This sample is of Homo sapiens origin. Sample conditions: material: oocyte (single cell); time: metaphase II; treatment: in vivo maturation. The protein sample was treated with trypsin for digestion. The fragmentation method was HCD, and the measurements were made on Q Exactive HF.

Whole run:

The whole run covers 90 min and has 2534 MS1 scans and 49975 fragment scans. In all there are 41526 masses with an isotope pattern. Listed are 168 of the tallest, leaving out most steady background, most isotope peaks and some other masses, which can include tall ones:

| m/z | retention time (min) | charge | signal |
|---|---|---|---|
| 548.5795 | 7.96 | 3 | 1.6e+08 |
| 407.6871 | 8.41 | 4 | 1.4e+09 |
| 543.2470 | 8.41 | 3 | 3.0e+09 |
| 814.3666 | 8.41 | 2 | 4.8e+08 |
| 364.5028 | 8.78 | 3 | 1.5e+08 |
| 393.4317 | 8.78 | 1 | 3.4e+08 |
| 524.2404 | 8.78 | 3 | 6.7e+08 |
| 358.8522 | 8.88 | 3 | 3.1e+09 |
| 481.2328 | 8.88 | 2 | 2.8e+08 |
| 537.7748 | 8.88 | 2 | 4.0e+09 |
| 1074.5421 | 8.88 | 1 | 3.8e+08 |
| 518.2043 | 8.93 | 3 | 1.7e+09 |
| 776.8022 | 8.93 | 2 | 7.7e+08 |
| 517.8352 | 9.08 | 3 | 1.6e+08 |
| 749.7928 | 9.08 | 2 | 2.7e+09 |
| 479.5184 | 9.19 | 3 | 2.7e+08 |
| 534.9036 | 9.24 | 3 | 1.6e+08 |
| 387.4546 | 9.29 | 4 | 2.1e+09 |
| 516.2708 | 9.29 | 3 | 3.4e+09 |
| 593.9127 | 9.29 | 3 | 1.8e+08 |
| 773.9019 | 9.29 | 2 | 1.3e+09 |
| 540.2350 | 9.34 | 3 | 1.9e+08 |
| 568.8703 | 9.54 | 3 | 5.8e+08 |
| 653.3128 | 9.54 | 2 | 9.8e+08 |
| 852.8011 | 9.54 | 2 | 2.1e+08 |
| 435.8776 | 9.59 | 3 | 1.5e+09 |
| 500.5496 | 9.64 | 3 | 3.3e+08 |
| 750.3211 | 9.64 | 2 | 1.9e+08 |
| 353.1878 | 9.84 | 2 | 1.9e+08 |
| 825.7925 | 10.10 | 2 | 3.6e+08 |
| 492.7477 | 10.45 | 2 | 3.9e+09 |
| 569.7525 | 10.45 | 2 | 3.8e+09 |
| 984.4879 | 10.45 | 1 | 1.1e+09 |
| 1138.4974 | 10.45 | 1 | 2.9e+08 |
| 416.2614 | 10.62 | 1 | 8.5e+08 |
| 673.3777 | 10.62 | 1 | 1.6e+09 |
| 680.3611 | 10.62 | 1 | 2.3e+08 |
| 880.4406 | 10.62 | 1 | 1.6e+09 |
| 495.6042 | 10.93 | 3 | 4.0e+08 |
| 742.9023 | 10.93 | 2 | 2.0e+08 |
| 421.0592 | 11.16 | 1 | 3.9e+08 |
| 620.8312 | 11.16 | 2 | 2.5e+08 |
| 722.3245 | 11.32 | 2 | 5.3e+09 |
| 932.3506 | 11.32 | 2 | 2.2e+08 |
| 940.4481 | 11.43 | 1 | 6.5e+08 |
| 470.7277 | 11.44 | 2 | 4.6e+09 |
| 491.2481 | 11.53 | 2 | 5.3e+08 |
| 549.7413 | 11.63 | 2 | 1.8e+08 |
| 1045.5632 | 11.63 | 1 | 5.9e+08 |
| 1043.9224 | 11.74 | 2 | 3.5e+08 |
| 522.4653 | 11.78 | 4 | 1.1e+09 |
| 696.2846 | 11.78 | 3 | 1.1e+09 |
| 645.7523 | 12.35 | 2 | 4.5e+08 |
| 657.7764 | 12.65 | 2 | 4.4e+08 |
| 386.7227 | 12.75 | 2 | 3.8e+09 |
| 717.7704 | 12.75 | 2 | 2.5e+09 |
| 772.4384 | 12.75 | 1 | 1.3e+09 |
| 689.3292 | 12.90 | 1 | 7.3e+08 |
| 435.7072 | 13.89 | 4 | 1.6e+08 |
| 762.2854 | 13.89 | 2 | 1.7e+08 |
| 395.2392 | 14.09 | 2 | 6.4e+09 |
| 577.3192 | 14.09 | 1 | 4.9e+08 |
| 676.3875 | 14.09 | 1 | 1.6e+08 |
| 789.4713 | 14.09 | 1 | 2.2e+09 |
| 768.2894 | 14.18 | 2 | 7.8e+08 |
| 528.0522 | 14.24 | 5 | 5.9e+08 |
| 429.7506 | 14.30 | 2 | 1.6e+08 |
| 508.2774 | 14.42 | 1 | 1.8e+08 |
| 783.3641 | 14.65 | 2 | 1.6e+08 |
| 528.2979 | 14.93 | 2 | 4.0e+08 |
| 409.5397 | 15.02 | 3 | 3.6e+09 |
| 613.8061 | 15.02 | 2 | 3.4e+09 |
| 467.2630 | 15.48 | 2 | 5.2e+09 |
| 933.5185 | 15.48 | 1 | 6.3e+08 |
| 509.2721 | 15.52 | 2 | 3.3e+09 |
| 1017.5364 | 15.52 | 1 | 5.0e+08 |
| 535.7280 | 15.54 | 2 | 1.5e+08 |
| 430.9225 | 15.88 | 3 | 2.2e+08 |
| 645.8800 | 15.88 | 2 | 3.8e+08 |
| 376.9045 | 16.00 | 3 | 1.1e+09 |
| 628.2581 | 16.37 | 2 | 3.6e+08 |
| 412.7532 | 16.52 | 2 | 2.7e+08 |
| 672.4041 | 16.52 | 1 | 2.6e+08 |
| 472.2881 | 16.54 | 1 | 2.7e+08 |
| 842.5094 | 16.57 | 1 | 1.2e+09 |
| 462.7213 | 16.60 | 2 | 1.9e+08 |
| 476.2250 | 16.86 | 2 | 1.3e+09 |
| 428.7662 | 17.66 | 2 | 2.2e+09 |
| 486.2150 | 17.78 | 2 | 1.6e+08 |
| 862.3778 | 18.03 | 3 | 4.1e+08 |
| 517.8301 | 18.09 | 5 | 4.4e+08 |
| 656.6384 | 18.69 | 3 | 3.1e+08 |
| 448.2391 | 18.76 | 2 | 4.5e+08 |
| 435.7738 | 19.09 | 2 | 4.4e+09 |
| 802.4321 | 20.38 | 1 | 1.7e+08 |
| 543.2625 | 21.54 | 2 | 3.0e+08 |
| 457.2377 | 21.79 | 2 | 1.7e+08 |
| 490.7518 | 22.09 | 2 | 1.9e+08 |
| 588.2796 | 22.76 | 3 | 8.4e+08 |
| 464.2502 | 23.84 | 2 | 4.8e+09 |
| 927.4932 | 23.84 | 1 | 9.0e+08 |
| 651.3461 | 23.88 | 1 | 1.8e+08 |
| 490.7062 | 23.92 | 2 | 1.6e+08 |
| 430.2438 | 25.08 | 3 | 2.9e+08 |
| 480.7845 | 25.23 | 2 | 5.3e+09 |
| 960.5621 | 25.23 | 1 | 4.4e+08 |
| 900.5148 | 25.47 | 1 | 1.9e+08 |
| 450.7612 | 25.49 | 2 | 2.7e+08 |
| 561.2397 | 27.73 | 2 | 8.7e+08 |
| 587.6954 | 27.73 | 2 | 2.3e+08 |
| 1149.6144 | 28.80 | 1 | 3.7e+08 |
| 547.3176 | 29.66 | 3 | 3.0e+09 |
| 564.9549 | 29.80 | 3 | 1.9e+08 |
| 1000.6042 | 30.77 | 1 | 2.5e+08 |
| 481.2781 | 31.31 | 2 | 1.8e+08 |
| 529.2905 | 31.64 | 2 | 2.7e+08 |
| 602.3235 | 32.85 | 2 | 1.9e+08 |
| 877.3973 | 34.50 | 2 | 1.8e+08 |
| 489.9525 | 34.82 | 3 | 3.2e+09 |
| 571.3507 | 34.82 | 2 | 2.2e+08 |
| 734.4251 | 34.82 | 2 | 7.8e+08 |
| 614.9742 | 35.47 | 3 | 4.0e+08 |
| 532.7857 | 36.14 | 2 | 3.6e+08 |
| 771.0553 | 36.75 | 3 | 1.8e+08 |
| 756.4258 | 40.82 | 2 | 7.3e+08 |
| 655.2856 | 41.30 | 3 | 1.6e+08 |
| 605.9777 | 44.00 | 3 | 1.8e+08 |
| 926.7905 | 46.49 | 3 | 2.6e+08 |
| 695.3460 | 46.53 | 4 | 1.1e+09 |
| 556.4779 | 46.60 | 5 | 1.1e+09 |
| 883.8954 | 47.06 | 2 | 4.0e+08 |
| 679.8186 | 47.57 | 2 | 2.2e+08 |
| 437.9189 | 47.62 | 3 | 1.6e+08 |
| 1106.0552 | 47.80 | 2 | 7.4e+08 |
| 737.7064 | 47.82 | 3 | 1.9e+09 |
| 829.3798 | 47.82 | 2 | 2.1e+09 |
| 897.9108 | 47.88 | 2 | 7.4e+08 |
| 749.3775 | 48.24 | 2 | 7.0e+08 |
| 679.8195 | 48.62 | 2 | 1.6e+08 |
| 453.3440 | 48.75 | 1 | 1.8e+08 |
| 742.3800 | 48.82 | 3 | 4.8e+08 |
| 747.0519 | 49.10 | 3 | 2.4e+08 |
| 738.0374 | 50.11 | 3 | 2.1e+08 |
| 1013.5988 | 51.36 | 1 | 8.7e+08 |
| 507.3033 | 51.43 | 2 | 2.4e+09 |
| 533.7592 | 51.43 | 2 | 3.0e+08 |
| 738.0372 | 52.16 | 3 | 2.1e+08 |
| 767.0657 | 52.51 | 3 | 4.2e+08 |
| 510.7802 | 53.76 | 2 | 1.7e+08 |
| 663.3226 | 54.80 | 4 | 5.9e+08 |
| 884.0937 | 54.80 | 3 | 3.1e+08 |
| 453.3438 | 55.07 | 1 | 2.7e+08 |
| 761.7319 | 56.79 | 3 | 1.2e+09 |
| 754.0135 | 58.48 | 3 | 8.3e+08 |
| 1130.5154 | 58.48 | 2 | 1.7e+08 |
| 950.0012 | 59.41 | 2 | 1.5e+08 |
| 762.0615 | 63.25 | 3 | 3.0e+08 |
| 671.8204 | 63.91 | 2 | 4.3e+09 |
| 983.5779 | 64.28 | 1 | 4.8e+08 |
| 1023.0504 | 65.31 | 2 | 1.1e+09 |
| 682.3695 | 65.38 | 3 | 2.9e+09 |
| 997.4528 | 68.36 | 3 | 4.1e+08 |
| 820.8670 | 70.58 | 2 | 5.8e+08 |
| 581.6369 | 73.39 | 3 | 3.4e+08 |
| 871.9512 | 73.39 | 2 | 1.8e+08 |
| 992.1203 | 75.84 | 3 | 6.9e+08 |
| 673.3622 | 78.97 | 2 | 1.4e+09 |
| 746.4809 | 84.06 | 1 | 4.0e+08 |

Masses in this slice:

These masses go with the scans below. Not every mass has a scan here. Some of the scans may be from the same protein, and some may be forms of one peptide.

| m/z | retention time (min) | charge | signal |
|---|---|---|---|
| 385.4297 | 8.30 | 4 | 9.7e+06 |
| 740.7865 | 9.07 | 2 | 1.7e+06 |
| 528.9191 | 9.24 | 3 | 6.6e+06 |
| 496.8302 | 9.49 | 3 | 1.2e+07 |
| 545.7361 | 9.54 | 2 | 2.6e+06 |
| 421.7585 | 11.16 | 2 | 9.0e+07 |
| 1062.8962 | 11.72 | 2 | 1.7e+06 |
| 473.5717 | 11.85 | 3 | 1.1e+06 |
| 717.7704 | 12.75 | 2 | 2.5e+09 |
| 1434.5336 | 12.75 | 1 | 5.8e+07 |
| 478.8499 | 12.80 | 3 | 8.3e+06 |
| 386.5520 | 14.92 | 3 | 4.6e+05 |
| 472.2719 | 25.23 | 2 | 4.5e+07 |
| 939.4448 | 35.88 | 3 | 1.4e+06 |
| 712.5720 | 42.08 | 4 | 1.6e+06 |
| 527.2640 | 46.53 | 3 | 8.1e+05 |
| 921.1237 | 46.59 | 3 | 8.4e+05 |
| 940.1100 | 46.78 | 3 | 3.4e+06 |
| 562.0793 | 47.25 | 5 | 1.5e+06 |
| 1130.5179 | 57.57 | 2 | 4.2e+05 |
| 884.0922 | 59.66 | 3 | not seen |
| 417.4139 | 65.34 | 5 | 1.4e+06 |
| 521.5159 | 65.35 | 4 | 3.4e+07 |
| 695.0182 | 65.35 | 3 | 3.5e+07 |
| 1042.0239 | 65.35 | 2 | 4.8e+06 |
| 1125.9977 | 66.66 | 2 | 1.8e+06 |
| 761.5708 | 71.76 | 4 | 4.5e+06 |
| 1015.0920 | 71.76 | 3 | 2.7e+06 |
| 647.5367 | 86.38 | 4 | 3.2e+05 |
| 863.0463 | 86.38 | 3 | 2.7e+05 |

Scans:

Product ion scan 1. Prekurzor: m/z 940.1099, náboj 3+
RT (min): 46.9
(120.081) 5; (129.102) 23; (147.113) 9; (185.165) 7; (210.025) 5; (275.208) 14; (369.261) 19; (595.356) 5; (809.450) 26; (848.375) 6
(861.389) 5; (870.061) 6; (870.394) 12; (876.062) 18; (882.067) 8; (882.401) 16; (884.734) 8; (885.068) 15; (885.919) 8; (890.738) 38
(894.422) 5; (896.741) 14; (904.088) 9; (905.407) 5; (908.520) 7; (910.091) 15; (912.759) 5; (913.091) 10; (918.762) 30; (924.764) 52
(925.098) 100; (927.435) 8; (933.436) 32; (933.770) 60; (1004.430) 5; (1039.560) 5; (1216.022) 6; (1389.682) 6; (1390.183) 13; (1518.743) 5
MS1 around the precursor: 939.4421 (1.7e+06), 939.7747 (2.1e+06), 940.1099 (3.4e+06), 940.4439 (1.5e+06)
Candidates, best first:
* LVRPEVDVMC(+57.02)TAFH(+15.99)DNEETFLKK plus an aluminium ion in place of three protons (+23.958 Da), site not determined (prob. 0.25)
* LVRPEVDVM(+15.99)C(+57.02)TAFHDNEETFLKK + an aluminium ion in place of three protons (+23.958 Da) (site open) (prob. 0.15)
* something unlisted (prob. 0.60)
The site of the modification is ambiguous.
Protein: Albumin (ALB, P02768), if the peptide is right
Peak assignments, assuming the first:
m/z 120.081: imm F
m/z 129.102: y1-H2O
m/z 147.113: y1
m/z 185.165: a2
m/z 275.208: y2
m/z 369.261: b3
m/z 595.356: b5
m/z 809.450: b7
m/z 908.520: b8
m/z 1039.560: b9
m/z 1216.022: b20++
m/z 1518.743: b13

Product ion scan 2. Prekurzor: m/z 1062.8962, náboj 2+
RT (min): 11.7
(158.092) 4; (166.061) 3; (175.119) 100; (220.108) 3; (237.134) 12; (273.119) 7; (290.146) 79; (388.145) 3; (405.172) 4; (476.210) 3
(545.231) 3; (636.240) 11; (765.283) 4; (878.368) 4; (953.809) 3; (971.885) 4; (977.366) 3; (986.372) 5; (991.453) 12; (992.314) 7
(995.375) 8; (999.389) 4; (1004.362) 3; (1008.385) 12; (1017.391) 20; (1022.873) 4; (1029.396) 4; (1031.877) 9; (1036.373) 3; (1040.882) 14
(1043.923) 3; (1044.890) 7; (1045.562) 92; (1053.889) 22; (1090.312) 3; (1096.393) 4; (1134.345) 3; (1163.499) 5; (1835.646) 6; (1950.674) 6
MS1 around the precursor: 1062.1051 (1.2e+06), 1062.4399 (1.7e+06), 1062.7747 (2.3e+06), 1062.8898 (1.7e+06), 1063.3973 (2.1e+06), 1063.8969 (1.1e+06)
Candidates, best first:
* VHTEC(+57.02)C(+57.02)HGDLLEC(+57.02)ADDR and a potassium ion in place of a proton (+37.956 Da), position not fixed by the fragments (prob. 0.90)
Protein: Albumin (ALB, P02768)
Peak assignments:
m/z 158.092: y1-NH3
m/z 175.119: y1
m/z 237.134: b2
m/z 273.119: y2-NH3
m/z 290.146: y2
m/z 388.145: y3-NH3
m/z 405.172: y3
m/z 476.210: y4
m/z 636.240: y5
m/z 765.283: y6
m/z 878.368: y7
m/z 991.453: y8
m/z 1004.362: y16-H2O++
m/z 1053.889: p-H2O++
m/z 1134.345: b9
m/z 1835.646: b15
m/z 1950.674: b16

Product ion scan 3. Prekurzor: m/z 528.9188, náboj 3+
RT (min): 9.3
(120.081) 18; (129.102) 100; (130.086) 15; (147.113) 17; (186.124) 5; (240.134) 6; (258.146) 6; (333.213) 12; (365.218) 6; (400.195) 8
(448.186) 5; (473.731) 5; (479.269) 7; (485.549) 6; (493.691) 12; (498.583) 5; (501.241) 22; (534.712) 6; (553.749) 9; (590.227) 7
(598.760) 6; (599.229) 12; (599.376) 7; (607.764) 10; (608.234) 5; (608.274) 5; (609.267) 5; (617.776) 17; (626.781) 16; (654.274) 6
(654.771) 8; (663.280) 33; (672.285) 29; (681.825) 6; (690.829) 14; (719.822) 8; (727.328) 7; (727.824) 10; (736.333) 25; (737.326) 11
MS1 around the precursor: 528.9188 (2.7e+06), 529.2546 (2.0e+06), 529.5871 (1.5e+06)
Candidates, best first:
* LKEC(+57.02)C(+57.02)EKPLLEK and a calcium ion in place of two protons (+37.947 Da), position not fixed by the fragments (prob. 0.90)
Protein: Albumin (ALB, P02768)
Peak assignments:
m/z 129.102: y1-H2O
m/z 130.086: y1-NH3
m/z 147.113: y1
m/z 258.146: y2-H2O
m/z 493.691: b7++
m/z 598.760: b9++
m/z 599.376: y5
m/z 607.764: y9++
m/z 663.280: y10-H2O++
m/z 672.285: y10++
m/z 719.822: b11++
m/z 727.328: y11-H2O++
m/z 727.824: y11-NH3++
m/z 736.333: y11++

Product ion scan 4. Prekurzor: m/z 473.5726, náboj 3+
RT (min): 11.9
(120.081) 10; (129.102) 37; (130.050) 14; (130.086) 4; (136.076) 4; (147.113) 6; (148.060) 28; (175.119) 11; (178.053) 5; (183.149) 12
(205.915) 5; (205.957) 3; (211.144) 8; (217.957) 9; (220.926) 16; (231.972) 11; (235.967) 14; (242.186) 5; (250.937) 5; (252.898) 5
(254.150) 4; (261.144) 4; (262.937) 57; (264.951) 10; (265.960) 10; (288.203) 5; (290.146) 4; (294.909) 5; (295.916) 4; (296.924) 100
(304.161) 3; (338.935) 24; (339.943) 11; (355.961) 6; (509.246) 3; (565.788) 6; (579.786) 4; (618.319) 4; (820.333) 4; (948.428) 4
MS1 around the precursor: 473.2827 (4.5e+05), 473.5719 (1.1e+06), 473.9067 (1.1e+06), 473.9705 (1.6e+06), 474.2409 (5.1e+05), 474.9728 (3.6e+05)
Candidates, best first:
* LKEC(+57.02)C(+57.02)EKPLLE (prob. 0.90)
Protein: Albumin (ALB, P02768)
Peak assignments:
m/z 130.050: y1-H2O
m/z 148.060: y1
m/z 242.186: b2
m/z 261.144: y2
m/z 579.786: b9++
m/z 820.333: b6
m/z 948.428: b7

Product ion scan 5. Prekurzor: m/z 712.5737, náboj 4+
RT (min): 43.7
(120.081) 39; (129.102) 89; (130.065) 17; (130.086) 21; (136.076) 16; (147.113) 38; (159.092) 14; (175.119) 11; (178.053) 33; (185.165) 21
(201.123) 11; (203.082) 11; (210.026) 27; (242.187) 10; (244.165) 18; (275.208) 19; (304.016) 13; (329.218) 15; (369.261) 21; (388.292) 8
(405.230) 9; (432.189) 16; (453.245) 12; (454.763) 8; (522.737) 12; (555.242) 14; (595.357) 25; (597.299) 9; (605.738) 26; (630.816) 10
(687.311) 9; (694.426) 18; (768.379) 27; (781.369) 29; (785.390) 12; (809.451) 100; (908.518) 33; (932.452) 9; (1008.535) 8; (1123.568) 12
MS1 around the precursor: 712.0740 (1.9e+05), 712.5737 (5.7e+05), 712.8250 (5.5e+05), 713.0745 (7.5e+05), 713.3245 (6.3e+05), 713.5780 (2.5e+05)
Candidates, best first: unassigned

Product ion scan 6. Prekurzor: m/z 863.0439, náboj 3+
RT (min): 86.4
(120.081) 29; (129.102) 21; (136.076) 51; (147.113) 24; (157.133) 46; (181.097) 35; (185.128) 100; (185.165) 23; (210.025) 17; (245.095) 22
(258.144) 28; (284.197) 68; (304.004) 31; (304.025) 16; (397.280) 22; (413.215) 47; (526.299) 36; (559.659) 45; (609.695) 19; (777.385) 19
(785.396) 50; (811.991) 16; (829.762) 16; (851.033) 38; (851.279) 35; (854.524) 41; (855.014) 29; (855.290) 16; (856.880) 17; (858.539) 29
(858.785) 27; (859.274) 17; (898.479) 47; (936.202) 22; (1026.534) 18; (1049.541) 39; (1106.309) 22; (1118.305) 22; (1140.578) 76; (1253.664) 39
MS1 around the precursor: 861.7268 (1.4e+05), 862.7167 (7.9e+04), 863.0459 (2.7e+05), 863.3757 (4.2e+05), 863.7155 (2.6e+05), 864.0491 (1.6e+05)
Candidates, best first:
* M(+15.99)PC(+57.02)AEDYLSVVLNQLC(+57.02)VLHEK with an iron(III) ion in place of three protons (+52.911 Da) (unlocalised) (prob. 0.85)
* something unlisted (prob. 0.15)
Protein: Albumin (ALB, P02768)
Peak assignments:
m/z 129.102: y1-H2O
m/z 136.076: imm Y
m/z 147.113: y1
m/z 181.097: b2-CH4SO
m/z 245.095: b2
m/z 258.144: y2-H2O
m/z 413.215: y3
m/z 526.299: y4
m/z 785.396: y6
m/z 898.479: y7
m/z 936.202: b7
m/z 1026.534: y8
m/z 1118.305: b9-H2O
m/z 1140.578: y9
m/z 1253.664: y10

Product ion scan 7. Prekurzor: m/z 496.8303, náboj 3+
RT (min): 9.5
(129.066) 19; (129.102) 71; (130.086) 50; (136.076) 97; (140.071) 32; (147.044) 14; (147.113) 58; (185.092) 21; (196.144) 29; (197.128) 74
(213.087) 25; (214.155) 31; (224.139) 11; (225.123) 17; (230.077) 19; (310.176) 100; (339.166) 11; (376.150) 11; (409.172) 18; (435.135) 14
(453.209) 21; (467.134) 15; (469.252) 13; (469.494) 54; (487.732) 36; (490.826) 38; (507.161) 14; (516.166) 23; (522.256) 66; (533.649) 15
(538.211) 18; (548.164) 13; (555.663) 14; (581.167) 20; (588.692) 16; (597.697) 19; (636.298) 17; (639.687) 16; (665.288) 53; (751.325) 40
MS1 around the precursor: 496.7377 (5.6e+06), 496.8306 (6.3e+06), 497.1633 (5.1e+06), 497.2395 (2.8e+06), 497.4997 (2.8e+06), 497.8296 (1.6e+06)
Candidates, best first:
* ETYGEM(+15.99)ADC(+57.02)C(+57.02)AK with a calcium ion in place of two protons (+37.947 Da) (unlocalised) (prob. 0.40)
* something unlisted (prob. 0.60)
Protein: Albumin (ALB, P02768), if the peptide is right
Peak assignments:
m/z 129.102: y1-H2O
m/z 130.086: y1-NH3
m/z 136.076: imm Y
m/z 147.113: y1
m/z 213.087: b2-H2O
m/z 376.150: b3-H2O
m/z 490.826: p-H2O+++
m/z 516.166: y9-CH4SO++
m/z 538.211: y4
m/z 548.164: y9++

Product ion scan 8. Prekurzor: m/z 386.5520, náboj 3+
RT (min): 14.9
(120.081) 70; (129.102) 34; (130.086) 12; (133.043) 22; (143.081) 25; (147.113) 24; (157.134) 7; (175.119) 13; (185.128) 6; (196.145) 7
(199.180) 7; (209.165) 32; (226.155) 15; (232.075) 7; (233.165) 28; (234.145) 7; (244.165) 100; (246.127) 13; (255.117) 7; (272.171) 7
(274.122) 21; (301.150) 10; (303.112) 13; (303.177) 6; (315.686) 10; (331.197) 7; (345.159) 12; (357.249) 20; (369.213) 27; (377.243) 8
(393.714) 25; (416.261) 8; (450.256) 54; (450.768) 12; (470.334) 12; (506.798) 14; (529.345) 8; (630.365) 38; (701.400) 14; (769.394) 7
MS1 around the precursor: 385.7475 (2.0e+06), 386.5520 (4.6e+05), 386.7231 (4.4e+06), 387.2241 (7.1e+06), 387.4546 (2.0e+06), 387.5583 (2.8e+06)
Candidates, best first:
* AADKAAC(+57.02)LLPK (prob. 0.99)
Protein: Albumin (ALB, P02768)
Peak assignments:
m/z 129.102: y1-H2O
m/z 130.086: y1-NH3
m/z 133.043: imm C(cam)
m/z 143.081: b2
m/z 147.113: y1
m/z 226.155: y2-H2O
m/z 244.165: y2
m/z 303.112: int AAC(+57.02)
m/z 315.686: y5++
m/z 345.159: int AC(+57.02)L
m/z 357.249: y3
m/z 450.768: y8++
m/z 470.334: y4
m/z 630.365: y5
m/z 701.400: y6

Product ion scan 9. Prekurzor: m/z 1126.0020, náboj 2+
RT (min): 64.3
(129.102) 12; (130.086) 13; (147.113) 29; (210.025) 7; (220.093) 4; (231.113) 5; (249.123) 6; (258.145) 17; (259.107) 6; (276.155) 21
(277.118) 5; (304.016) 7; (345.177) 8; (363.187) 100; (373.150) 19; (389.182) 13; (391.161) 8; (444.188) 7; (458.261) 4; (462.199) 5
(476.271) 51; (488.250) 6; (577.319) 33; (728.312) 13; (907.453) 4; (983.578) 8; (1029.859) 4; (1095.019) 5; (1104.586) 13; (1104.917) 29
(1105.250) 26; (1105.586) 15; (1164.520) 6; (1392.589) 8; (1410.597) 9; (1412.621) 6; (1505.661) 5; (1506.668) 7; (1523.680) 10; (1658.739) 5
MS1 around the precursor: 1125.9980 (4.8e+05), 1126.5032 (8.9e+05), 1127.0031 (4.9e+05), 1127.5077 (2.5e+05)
Candidates, best first:
* EFNAETFTFHADIC(+47.98)TLSEK (prob. 0.90)
Protein: Albumin (ALB, P02768)
Peak assignments:
m/z 129.102: y1-H2O
m/z 130.086: y1-NH3
m/z 147.113: y1
m/z 249.123: a2
m/z 258.145: y2-H2O
m/z 259.107: b2-H2O
m/z 276.155: y2
m/z 277.118: b2
m/z 345.177: y3-H2O
m/z 363.187: y3
m/z 373.150: b3-H2O
m/z 391.161: b3
m/z 444.188: b4-H2O
m/z 458.261: y4-H2O
m/z 462.199: b4
m/z 476.271: y4
m/z 577.319: y5
m/z 728.312: y6
m/z 1164.520: y10
m/z 1392.589: b12-H2O
m/z 1410.597: b12
m/z 1505.661: b13-H2O
m/z 1506.668: b13-H2O M+1
m/z 1523.680: b13

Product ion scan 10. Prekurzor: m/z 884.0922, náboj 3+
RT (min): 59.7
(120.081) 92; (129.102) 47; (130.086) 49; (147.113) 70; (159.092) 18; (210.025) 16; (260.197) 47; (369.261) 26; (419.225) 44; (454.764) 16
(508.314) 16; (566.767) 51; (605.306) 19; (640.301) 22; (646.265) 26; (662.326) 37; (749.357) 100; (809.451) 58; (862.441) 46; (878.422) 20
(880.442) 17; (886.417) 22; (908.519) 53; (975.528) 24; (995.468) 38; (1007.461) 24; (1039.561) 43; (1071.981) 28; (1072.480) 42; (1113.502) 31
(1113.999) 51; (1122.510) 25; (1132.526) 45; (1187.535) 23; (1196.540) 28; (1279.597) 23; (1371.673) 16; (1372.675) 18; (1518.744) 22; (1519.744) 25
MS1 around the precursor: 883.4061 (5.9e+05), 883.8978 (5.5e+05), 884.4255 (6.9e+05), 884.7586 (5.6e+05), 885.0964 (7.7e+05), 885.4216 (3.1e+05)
Candidates, best first:
* LVRPEVDVMC(+57.02)TAFHDNEETFLK (prob. 0.99)
Protein: Albumin (ALB, P02768)
Peak assignments:
m/z 120.081: imm F
m/z 129.102: y1-H2O
m/z 130.086: y1-NH3
m/z 147.113: y1
m/z 260.197: y2
m/z 369.261: b3
m/z 454.764: b8++
m/z 508.314: y4
m/z 566.767: y9++
m/z 640.301: y10++
m/z 809.451: b7
m/z 878.422: p-NH3+++
m/z 880.442: y7
m/z 908.519: b8
m/z 995.468: y8
m/z 1007.461: b17++
m/z 1039.561: b9
m/z 1071.981: b18++
m/z 1072.480: b18++ M+1
m/z 1113.502: b19-H2O++
m/z 1113.999: b19-NH3++
m/z 1122.510: b19++
m/z 1132.526: y9
m/z 1187.535: b20-NH3++
m/z 1279.597: y10
m/z 1371.673: b12
m/z 1372.675: b12 M+1
m/z 1518.744: b13
m/z 1519.744: b13 M+1

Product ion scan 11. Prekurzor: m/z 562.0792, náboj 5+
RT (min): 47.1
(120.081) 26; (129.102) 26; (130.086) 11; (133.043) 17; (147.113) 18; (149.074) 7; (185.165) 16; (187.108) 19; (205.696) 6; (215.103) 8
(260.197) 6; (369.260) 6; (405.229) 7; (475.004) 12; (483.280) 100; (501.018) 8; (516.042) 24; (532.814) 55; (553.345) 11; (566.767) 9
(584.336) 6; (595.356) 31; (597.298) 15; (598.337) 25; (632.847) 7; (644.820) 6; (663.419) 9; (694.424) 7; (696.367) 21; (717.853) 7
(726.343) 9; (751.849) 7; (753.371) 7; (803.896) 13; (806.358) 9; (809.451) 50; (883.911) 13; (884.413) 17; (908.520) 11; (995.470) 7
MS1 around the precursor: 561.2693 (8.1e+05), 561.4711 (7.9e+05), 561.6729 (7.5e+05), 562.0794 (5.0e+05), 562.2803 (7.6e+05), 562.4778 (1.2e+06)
Against scan 10, the neutral mass is about 156.10 Da heavier. The peaks in common include that scan's y1, y2, y8 and y9++. Shifted by that mass, divided by the ion's charge: that scan's b8++ to 532.814 (b9++ here).
Candidates, best first:
* RLVRPEVDVMC(+57.02)TAFHDNEETFLK (prob. 0.90)
Protein: Albumin (ALB, P02768)
Peak assignments:
m/z 120.081: imm F
m/z 129.102: y1-H2O
m/z 130.086: y1-NH3
m/z 133.043: imm C(cam)
m/z 147.113: y1
m/z 187.108: int VD-CO
m/z 215.103: int VD
m/z 260.197: y2
m/z 369.260: b3
m/z 483.280: b8++
m/z 532.814: b9++
m/z 566.767: y9++
m/z 598.337: b10++
m/z 726.343: y12++
m/z 806.358: y13++
m/z 995.470: y8

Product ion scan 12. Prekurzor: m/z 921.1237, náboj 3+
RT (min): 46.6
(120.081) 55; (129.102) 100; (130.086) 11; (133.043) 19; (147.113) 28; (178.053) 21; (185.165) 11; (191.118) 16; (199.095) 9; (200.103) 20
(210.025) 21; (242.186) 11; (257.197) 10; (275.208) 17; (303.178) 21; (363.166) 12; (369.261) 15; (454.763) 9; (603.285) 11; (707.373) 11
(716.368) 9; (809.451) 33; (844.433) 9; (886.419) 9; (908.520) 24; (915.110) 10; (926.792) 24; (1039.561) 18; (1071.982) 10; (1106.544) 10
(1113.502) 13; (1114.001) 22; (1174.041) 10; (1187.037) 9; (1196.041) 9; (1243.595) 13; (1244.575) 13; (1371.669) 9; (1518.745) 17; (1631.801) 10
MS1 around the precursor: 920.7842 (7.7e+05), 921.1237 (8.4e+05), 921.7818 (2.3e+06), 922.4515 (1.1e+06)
Candidates, best first: unknown

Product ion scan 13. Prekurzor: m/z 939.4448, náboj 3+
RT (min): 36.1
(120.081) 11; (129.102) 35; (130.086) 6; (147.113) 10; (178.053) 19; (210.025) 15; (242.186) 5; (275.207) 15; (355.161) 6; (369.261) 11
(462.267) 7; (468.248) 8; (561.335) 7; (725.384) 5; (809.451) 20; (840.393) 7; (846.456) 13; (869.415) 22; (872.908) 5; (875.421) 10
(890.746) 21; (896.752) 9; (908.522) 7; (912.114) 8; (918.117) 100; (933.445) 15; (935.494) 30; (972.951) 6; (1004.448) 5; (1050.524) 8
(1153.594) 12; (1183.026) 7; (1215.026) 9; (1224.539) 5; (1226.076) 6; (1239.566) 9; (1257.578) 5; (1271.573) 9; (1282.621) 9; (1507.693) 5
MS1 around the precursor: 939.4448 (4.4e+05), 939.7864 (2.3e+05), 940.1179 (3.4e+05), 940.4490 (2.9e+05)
Candidates, best first:
* LVRPEVDVM(+15.99)C(+57.02)TAFHDNEETFLKK with a sodium ion in place of a proton (+21.982 Da) (unlocalised) (prob. 0.40)
* something unlisted (prob. 0.60)
Protein: Albumin (ALB, P02768), if the peptide is right
Peak assignments:
m/z 120.081: imm F
m/z 129.102: y1-H2O
m/z 130.086: y1-NH3
m/z 147.113: y1
m/z 275.207: y2
m/z 369.261: b3
m/z 809.451: b7
m/z 908.522: b8
m/z 918.117: p-CH4SO+++
m/z 933.445: p-H2O+++
m/z 1004.448: y16++
m/z 1215.026: b20++
m/z 1224.539: y20++
m/z 1271.573: b21++

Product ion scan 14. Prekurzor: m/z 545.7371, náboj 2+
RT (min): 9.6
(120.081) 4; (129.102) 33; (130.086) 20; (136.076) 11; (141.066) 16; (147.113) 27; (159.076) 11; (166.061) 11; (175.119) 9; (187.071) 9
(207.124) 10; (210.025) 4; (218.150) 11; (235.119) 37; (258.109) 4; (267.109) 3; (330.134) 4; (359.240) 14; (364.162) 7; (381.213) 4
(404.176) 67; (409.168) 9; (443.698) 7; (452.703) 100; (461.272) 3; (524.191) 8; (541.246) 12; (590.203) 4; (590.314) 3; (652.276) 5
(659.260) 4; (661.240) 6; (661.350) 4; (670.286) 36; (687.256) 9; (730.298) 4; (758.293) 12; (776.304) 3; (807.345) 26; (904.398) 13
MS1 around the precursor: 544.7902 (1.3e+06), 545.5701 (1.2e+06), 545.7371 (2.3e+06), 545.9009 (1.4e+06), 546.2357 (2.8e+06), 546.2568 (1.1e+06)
Candidates, best first:
* ADPHEC(+57.02)YAK (prob. 0.99)
Protein: Albumin (ALB, P02768)
Peak assignments:
m/z 129.102: y1-H2O
m/z 130.086: y1-NH3
m/z 136.076: imm Y
m/z 147.113: y1
m/z 159.076: a2
m/z 187.071: b2
m/z 207.124: int PH-CO
m/z 218.150: y2
m/z 235.119: int PH
m/z 267.109: int HE
m/z 364.162: int PHE
m/z 381.213: y3
m/z 404.176: y6++
m/z 443.698: y7-H2O++
m/z 452.703: y7++
m/z 524.191: int PHEC(+57.02)
m/z 541.246: y4
m/z 590.203: int HEC(+57.02)Y
m/z 652.276: y5-H2O
m/z 670.286: y5
m/z 687.256: int PHEC(+57.02)Y
m/z 758.293: int PHEC(+57.02)YA
m/z 807.345: y6
m/z 904.398: y7

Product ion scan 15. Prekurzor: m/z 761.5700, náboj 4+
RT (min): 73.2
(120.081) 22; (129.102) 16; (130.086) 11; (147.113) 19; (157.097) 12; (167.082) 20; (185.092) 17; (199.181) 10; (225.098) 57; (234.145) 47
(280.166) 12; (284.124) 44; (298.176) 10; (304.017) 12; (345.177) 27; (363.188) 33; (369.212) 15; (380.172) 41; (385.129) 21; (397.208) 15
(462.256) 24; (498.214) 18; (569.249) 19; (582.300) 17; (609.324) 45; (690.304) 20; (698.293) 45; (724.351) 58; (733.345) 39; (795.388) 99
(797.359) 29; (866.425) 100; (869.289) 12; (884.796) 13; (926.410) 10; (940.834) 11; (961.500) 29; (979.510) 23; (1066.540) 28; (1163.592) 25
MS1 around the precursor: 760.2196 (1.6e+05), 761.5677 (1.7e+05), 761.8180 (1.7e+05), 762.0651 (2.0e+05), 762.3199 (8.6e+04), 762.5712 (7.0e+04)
Candidates, best first:
* SHC(+57.02)IAEVENDEM(+15.99)PADLPSLAADFVESK, carrying an iron(III) ion in place of three protons (+52.911 Da) at an undetermined site (prob. 0.90)
Protein: Albumin (ALB, P02768)
Peak assignments:
m/z 120.081: imm F
m/z 129.102: y1-H2O
m/z 130.086: y1-NH3
m/z 147.113: y1
m/z 157.097: int PS-CO
m/z 167.082: int PS-H2O
m/z 185.092: int PS
m/z 225.098: b2
m/z 234.145: y2
m/z 280.166: int LPS-H2O
m/z 284.124: int PAD
m/z 298.176: int LPS
m/z 345.177: y3-H2O
m/z 363.188: y3
m/z 369.212: int PSLA
m/z 385.129: b3
m/z 397.208: int PADL
m/z 462.256: y4
m/z 498.214: b4
m/z 569.249: b5
m/z 582.300: y11++
m/z 609.324: y5
m/z 698.293: b6
m/z 724.351: y6
m/z 795.388: y7
m/z 797.359: b7
m/z 866.425: y8
m/z 926.410: b8
m/z 940.834: b16++
m/z 961.500: y9-H2O
m/z 979.510: y9
m/z 1066.540: y10
m/z 1163.592: y11

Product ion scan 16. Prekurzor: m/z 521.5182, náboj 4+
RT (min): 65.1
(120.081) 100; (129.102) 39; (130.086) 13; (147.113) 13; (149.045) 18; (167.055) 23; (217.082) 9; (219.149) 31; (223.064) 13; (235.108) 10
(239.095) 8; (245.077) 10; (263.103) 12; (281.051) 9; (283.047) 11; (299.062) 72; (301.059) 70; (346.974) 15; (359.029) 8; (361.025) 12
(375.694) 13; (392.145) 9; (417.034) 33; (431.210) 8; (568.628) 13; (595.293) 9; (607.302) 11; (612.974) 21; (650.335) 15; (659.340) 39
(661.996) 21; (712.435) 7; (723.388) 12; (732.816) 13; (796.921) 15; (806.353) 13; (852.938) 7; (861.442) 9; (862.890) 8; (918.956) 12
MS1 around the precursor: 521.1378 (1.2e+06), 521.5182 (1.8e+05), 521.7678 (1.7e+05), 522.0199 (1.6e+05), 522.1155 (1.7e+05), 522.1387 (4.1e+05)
Candidates, best first:
* VFDEFKPLVEEPQNLIK with a potassium ion in place of a proton (+37.956 Da) (unlocalised) (prob. 0.90)
Protein: Albumin (ALB, P02768)
Peak assignments:
m/z 120.081: imm F
m/z 129.102: y1-H2O
m/z 130.086: y1-NH3
m/z 147.113: y1
m/z 217.082: int DE-CO
m/z 219.149: a2
m/z 235.108: int FD-CO
m/z 245.077: int DE
m/z 263.103: int FD
m/z 392.145: int FDE
m/z 431.210: y7-H2O++
m/z 612.974: y15+++
m/z 650.335: y11-H2O++
m/z 659.340: y11++
m/z 661.996: y16+++
m/z 712.435: y6
m/z 723.388: y12++
m/z 796.921: y13++
m/z 852.938: y14-NH3++
m/z 861.442: y14++
m/z 918.956: y15++

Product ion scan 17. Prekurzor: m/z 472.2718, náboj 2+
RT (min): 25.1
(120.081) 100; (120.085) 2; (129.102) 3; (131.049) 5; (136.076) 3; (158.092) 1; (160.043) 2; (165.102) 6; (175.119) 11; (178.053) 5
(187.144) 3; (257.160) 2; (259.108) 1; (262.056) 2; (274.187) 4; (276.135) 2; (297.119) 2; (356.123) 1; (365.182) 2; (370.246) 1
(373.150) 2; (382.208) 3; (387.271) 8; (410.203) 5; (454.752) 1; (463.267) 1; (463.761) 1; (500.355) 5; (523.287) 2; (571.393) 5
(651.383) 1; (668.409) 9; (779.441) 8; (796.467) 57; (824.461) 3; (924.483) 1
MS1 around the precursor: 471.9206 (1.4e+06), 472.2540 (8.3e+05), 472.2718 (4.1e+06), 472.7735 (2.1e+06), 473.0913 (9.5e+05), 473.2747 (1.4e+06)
Candidates, best first:
* FQN(-17.03)ALLVR (prob. 0.35)
* FQN(-17.03)ALIVR (prob. 0.35)
* something unlisted (prob. 0.30)
I/L variants: identical fragment masses.
Protein: Albumin (ALB, P02768), if the peptide is right
Peak assignments, assuming the first:
m/z 120.081: imm F
m/z 158.092: y1-NH3
m/z 175.119: y1
m/z 257.160: y2-NH3
m/z 259.108: b2-NH3
m/z 274.187: y2
m/z 276.135: b2
m/z 297.119: int QN(-17.03)A
m/z 356.123: b3-NH3
m/z 370.246: y3-NH3
m/z 373.150: b3
m/z 387.271: y3
m/z 410.203: int QN(-17.03)AL
m/z 463.267: p-H2O++
m/z 463.761: p-NH3++
m/z 500.355: y4
m/z 571.393: y5
m/z 651.383: y6-NH3
m/z 668.409: y6
m/z 779.441: y7-NH3
m/z 796.467: y7

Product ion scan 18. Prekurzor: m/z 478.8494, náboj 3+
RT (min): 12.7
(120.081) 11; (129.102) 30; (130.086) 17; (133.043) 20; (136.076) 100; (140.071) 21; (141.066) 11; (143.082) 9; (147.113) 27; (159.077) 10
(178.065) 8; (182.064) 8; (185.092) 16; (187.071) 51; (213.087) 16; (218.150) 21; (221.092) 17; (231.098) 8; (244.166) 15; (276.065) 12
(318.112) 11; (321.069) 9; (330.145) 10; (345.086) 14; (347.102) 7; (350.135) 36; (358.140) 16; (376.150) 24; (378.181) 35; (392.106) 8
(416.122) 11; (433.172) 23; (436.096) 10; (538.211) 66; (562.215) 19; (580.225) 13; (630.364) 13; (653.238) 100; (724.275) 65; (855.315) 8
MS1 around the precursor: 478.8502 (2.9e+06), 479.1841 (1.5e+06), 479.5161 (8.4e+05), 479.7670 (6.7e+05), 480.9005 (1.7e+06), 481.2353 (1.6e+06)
Candidates, best first:
* ETYGEMADC(+57.02)C(+57.02)AK (prob. 0.99)
Protein: Albumin (ALB, P02768)
Peak assignments:
m/z 129.102: y1-H2O
m/z 130.086: y1-NH3
m/z 133.043: imm C(cam)
m/z 136.076: imm Y
m/z 147.113: y1
m/z 159.077: int GE-CO
m/z 187.071: int GE
m/z 213.087: b2-H2O
m/z 218.150: y2
m/z 221.092: int YG
m/z 231.098: b2
m/z 276.065: int DC(+57.02)
m/z 318.112: int GEM
m/z 321.069: int C(+57.02)C(+57.02)
m/z 347.102: int ADC(+57.02)
m/z 350.135: int YGE
m/z 376.150: b3-H2O
m/z 378.181: y3
m/z 392.106: int C(+57.02)C(+57.02)A
m/z 433.172: b4-H2O
m/z 436.096: int DC(+57.02)C(+57.02)
m/z 538.211: y4
m/z 562.215: b5-H2O
m/z 580.225: b5
m/z 653.238: y5
m/z 724.275: y6
m/z 855.315: y7

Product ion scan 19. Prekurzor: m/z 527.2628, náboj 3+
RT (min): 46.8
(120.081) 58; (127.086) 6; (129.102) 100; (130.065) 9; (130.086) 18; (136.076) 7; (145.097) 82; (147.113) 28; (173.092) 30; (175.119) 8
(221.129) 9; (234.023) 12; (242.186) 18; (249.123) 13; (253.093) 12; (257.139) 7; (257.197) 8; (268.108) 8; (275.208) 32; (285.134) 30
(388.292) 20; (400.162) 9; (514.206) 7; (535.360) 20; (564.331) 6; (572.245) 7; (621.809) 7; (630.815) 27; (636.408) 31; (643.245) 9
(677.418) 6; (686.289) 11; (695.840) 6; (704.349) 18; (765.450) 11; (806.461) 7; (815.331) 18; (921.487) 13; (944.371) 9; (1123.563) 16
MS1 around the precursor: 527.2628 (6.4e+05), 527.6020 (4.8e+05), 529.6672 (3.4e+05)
Candidates, best first:
* TAFHDNEETFLKK (prob. 0.99)
Protein: Albumin (ALB, P02768)
Peak assignments:
m/z 120.081: imm F
m/z 129.102: y1-H2O
m/z 130.086: y1-NH3
m/z 145.097: a2
m/z 147.113: y1
m/z 173.092: b2
m/z 221.129: int TF-CO
m/z 242.186: int LK
m/z 249.123: int TF
m/z 253.093: int HD
m/z 257.139: int FH-CO
m/z 257.197: y2-H2O
m/z 275.208: y2
m/z 285.134: int FH
m/z 388.292: y3
m/z 400.162: int FHD
m/z 514.206: b9-H2O++
m/z 535.360: y4
m/z 572.245: b5
m/z 621.809: y10-H2O++
m/z 630.815: y10++
m/z 636.408: y5
m/z 686.289: b6
m/z 695.840: y11-NH3++
m/z 704.349: y11++
m/z 765.450: y6
m/z 815.331: b7
m/z 944.371: b8
m/z 1123.563: y9

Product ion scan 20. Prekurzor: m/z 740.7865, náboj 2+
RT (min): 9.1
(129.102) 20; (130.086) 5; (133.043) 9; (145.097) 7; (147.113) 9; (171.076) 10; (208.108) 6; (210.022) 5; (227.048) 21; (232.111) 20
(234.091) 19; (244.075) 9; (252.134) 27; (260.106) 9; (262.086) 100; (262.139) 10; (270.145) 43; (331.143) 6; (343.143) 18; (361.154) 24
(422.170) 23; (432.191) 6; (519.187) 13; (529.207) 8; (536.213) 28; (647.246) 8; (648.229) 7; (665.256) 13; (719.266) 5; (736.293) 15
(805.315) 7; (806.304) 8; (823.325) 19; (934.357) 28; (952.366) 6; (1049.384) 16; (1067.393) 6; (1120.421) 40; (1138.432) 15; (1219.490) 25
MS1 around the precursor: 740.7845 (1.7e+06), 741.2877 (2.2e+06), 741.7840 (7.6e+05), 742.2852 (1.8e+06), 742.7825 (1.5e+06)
Candidates, best first:
* TC(+57.02)VAD(-18.01)ESAENC(+57.02)DK (prob. 0.80)
* TC(+57.02)VADE(-18.01)SAENC(+57.02)DK (prob. 0.05)
The site of the modification is ambiguous.
Protein: Albumin (ALB, P02768)
Peak assignments, assuming the first:
m/z 129.102: y1-H2O
m/z 130.086: y1-NH3
m/z 133.043: imm C(cam)
m/z 147.113: y1
m/z 232.111: int C(+57.02)V-CO
m/z 234.091: a2
m/z 244.075: b2-H2O
m/z 260.106: int C(+57.02)V
m/z 262.086: b2
m/z 262.139: y2
m/z 331.143: int C(+57.02)VA
m/z 343.143: b3-H2O
m/z 361.154: b3
m/z 422.170: y3
m/z 432.191: b4
m/z 519.187: y4-NH3
m/z 529.207: b5
m/z 536.213: y4
m/z 647.246: y5-H2O
m/z 648.229: y5-NH3
m/z 665.256: y5
m/z 719.266: y6-NH3
m/z 736.293: y6
m/z 805.315: y7-H2O
m/z 806.304: y7-NH3
m/z 823.325: y7
m/z 934.357: y8-H2O
m/z 952.366: y8
m/z 1049.384: y9
m/z 1120.421: y10
m/z 1219.490: y11

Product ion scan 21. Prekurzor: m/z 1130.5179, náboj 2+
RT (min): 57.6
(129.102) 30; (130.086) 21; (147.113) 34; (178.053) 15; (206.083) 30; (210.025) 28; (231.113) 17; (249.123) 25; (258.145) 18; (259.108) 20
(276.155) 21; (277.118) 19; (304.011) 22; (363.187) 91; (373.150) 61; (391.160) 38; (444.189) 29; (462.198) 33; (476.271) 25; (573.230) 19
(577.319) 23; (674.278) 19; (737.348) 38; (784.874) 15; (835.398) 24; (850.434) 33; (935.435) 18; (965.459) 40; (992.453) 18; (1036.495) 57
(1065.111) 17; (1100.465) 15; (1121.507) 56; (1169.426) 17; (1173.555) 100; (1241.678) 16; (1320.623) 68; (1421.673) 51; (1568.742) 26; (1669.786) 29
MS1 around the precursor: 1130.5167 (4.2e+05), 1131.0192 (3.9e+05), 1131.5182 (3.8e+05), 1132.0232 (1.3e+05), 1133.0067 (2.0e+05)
Relative to scan 9, the neutral mass is about 9.03 Da heavier. Recurring here: that scan's b2, b3, b4, y1, y2, y3, y4 and y5. Shifted by that mass: that scan's y6 to 737.348, y10 to 1173.555.
Candidates, best first:
* EFNAETFTFHADIC(+57.02)TLSEK (prob. 0.99)
Protein: Albumin (ALB, P02768)
Peak assignments:
m/z 129.102: y1-H2O
m/z 130.086: y1-NH3
m/z 147.113: y1
m/z 249.123: a2
m/z 258.145: y2-H2O
m/z 259.108: b2-H2O
m/z 276.155: y2
m/z 277.118: b2
m/z 363.187: y3
m/z 373.150: b3-H2O
m/z 391.160: b3
m/z 444.189: b4-H2O
m/z 462.198: b4
m/z 476.271: y4
m/z 573.230: b5-H2O
m/z 577.319: y5
m/z 674.278: b6-H2O
m/z 737.348: y6
m/z 784.874: y13++
m/z 835.398: y14++
m/z 850.434: y7
m/z 935.435: y16++
m/z 965.459: y8
m/z 992.453: y17++
m/z 1036.495: y9
m/z 1121.507: p-H2O++
m/z 1173.555: y10
m/z 1320.623: y11
m/z 1421.673: y12
m/z 1568.742: y13
m/z 1669.786: y14

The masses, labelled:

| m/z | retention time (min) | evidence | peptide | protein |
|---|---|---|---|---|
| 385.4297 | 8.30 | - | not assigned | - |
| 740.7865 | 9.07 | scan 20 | TC(+57.02)VAD(-18.01)ESAENC(+57.02)DK (site uncertain) | ALB |
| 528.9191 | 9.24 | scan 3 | LKEC(+57.02)C(+57.02)EKPLLEK with a calcium ion in place of two protons (+37.947 Da) (unlocalised) | ALB |
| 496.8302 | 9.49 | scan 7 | ETYGEM(+15.99)ADC(+57.02)C(+57.02)AK plus a calcium ion in place of two protons (+37.947 Da), site not determined (only a guess) | ALB, if the peptide is right |
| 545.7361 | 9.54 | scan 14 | ADPHEC(+57.02)YAK | ALB |
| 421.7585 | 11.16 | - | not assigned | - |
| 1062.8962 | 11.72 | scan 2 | VHTEC(+57.02)C(+57.02)HGDLLEC(+57.02)ADDR and a potassium ion in place of a proton (+37.956 Da), position not fixed by the fragments | ALB |
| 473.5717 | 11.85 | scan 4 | LKEC(+57.02)C(+57.02)EKPLLE | ALB |
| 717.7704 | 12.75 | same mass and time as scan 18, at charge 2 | ETYGEMADC(+57.02)C(+57.02)AK | ALB |
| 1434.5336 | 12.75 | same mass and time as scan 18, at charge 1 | ETYGEMADC(+57.02)C(+57.02)AK | ALB |
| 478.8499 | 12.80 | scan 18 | ETYGEMADC(+57.02)C(+57.02)AK | ALB |
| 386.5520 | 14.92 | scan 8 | AADKAAC(+57.02)LLPK | ALB |
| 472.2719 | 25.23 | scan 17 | FQN(-17.03)ALLVR (only a guess) | ALB, if the peptide is right |
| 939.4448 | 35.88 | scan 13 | LVRPEVDVM(+15.99)C(+57.02)TAFHDNEETFLKK with a sodium ion in place of a proton (+21.982 Da) (unlocalised) (only a guess) | ALB, if the peptide is right |
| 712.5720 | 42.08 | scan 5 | not assigned | - |
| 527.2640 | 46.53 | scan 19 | TAFHDNEETFLKK | ALB |
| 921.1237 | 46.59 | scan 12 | not assigned | - |
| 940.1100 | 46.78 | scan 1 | LVRPEVDVMC(+57.02)TAFH(+15.99)DNEETFLKK plus an aluminium ion in place of three protons (+23.958 Da), site not determined (only a guess) | ALB, if the peptide is right |
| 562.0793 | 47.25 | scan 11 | RLVRPEVDVMC(+57.02)TAFHDNEETFLK | ALB |
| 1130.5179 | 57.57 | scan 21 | EFNAETFTFHADIC(+57.02)TLSEK | ALB |
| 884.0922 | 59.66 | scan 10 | LVRPEVDVMC(+57.02)TAFHDNEETFLK | ALB |
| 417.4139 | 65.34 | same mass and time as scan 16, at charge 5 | VFDEFKPLVEEPQNLIK, carrying a potassium ion in place of a proton (+37.956 Da) at an undetermined site | ALB |
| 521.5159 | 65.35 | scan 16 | VFDEFKPLVEEPQNLIK + a potassium ion in place of a proton (+37.956 Da) (site open) | ALB |
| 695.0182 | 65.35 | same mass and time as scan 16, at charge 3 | VFDEFKPLVEEPQNLIK with a potassium ion in place of a proton (+37.956 Da) (unlocalised) | ALB |
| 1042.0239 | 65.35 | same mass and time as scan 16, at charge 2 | VFDEFKPLVEEPQNLIK with a potassium ion in place of a proton (+37.956 Da) (unlocalised) | ALB |
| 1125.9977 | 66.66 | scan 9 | EFNAETFTFHADIC(+47.98)TLSEK | ALB |
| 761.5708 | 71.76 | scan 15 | SHC(+57.02)IAEVENDEM(+15.99)PADLPSLAADFVESK plus an iron(III) ion in place of three protons (+52.911 Da), site not determined | ALB |
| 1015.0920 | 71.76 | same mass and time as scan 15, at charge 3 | SHC(+57.02)IAEVENDEM(+15.99)PADLPSLAADFVESK + an iron(III) ion in place of three protons (+52.911 Da) (site open) | ALB |
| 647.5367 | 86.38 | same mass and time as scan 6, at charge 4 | M(+15.99)PC(+57.02)AEDYLSVVLNQLC(+57.02)VLHEK plus an iron(III) ion in place of three protons (+52.911 Da), site not determined | ALB |
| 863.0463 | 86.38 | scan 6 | M(+15.99)PC(+57.02)AEDYLSVVLNQLC(+57.02)VLHEK with an iron(III) ion in place of three protons (+52.911 Da) (unlocalised) | ALB |

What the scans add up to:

- Scans 2, 3, 4, 6, 8, 9, 10, 11, 14, 15, 16, 18, 19, 20 and 21: 14 peptides of Albumin (ALB, P02768). These scans cover residues 76-88, 106-117, 138-161, 195-205, 265-281, 299-337, 388-413, 470-490 and 525-543 of its 609 residues. Scans 1, 7, 13 and 17 may belong here too.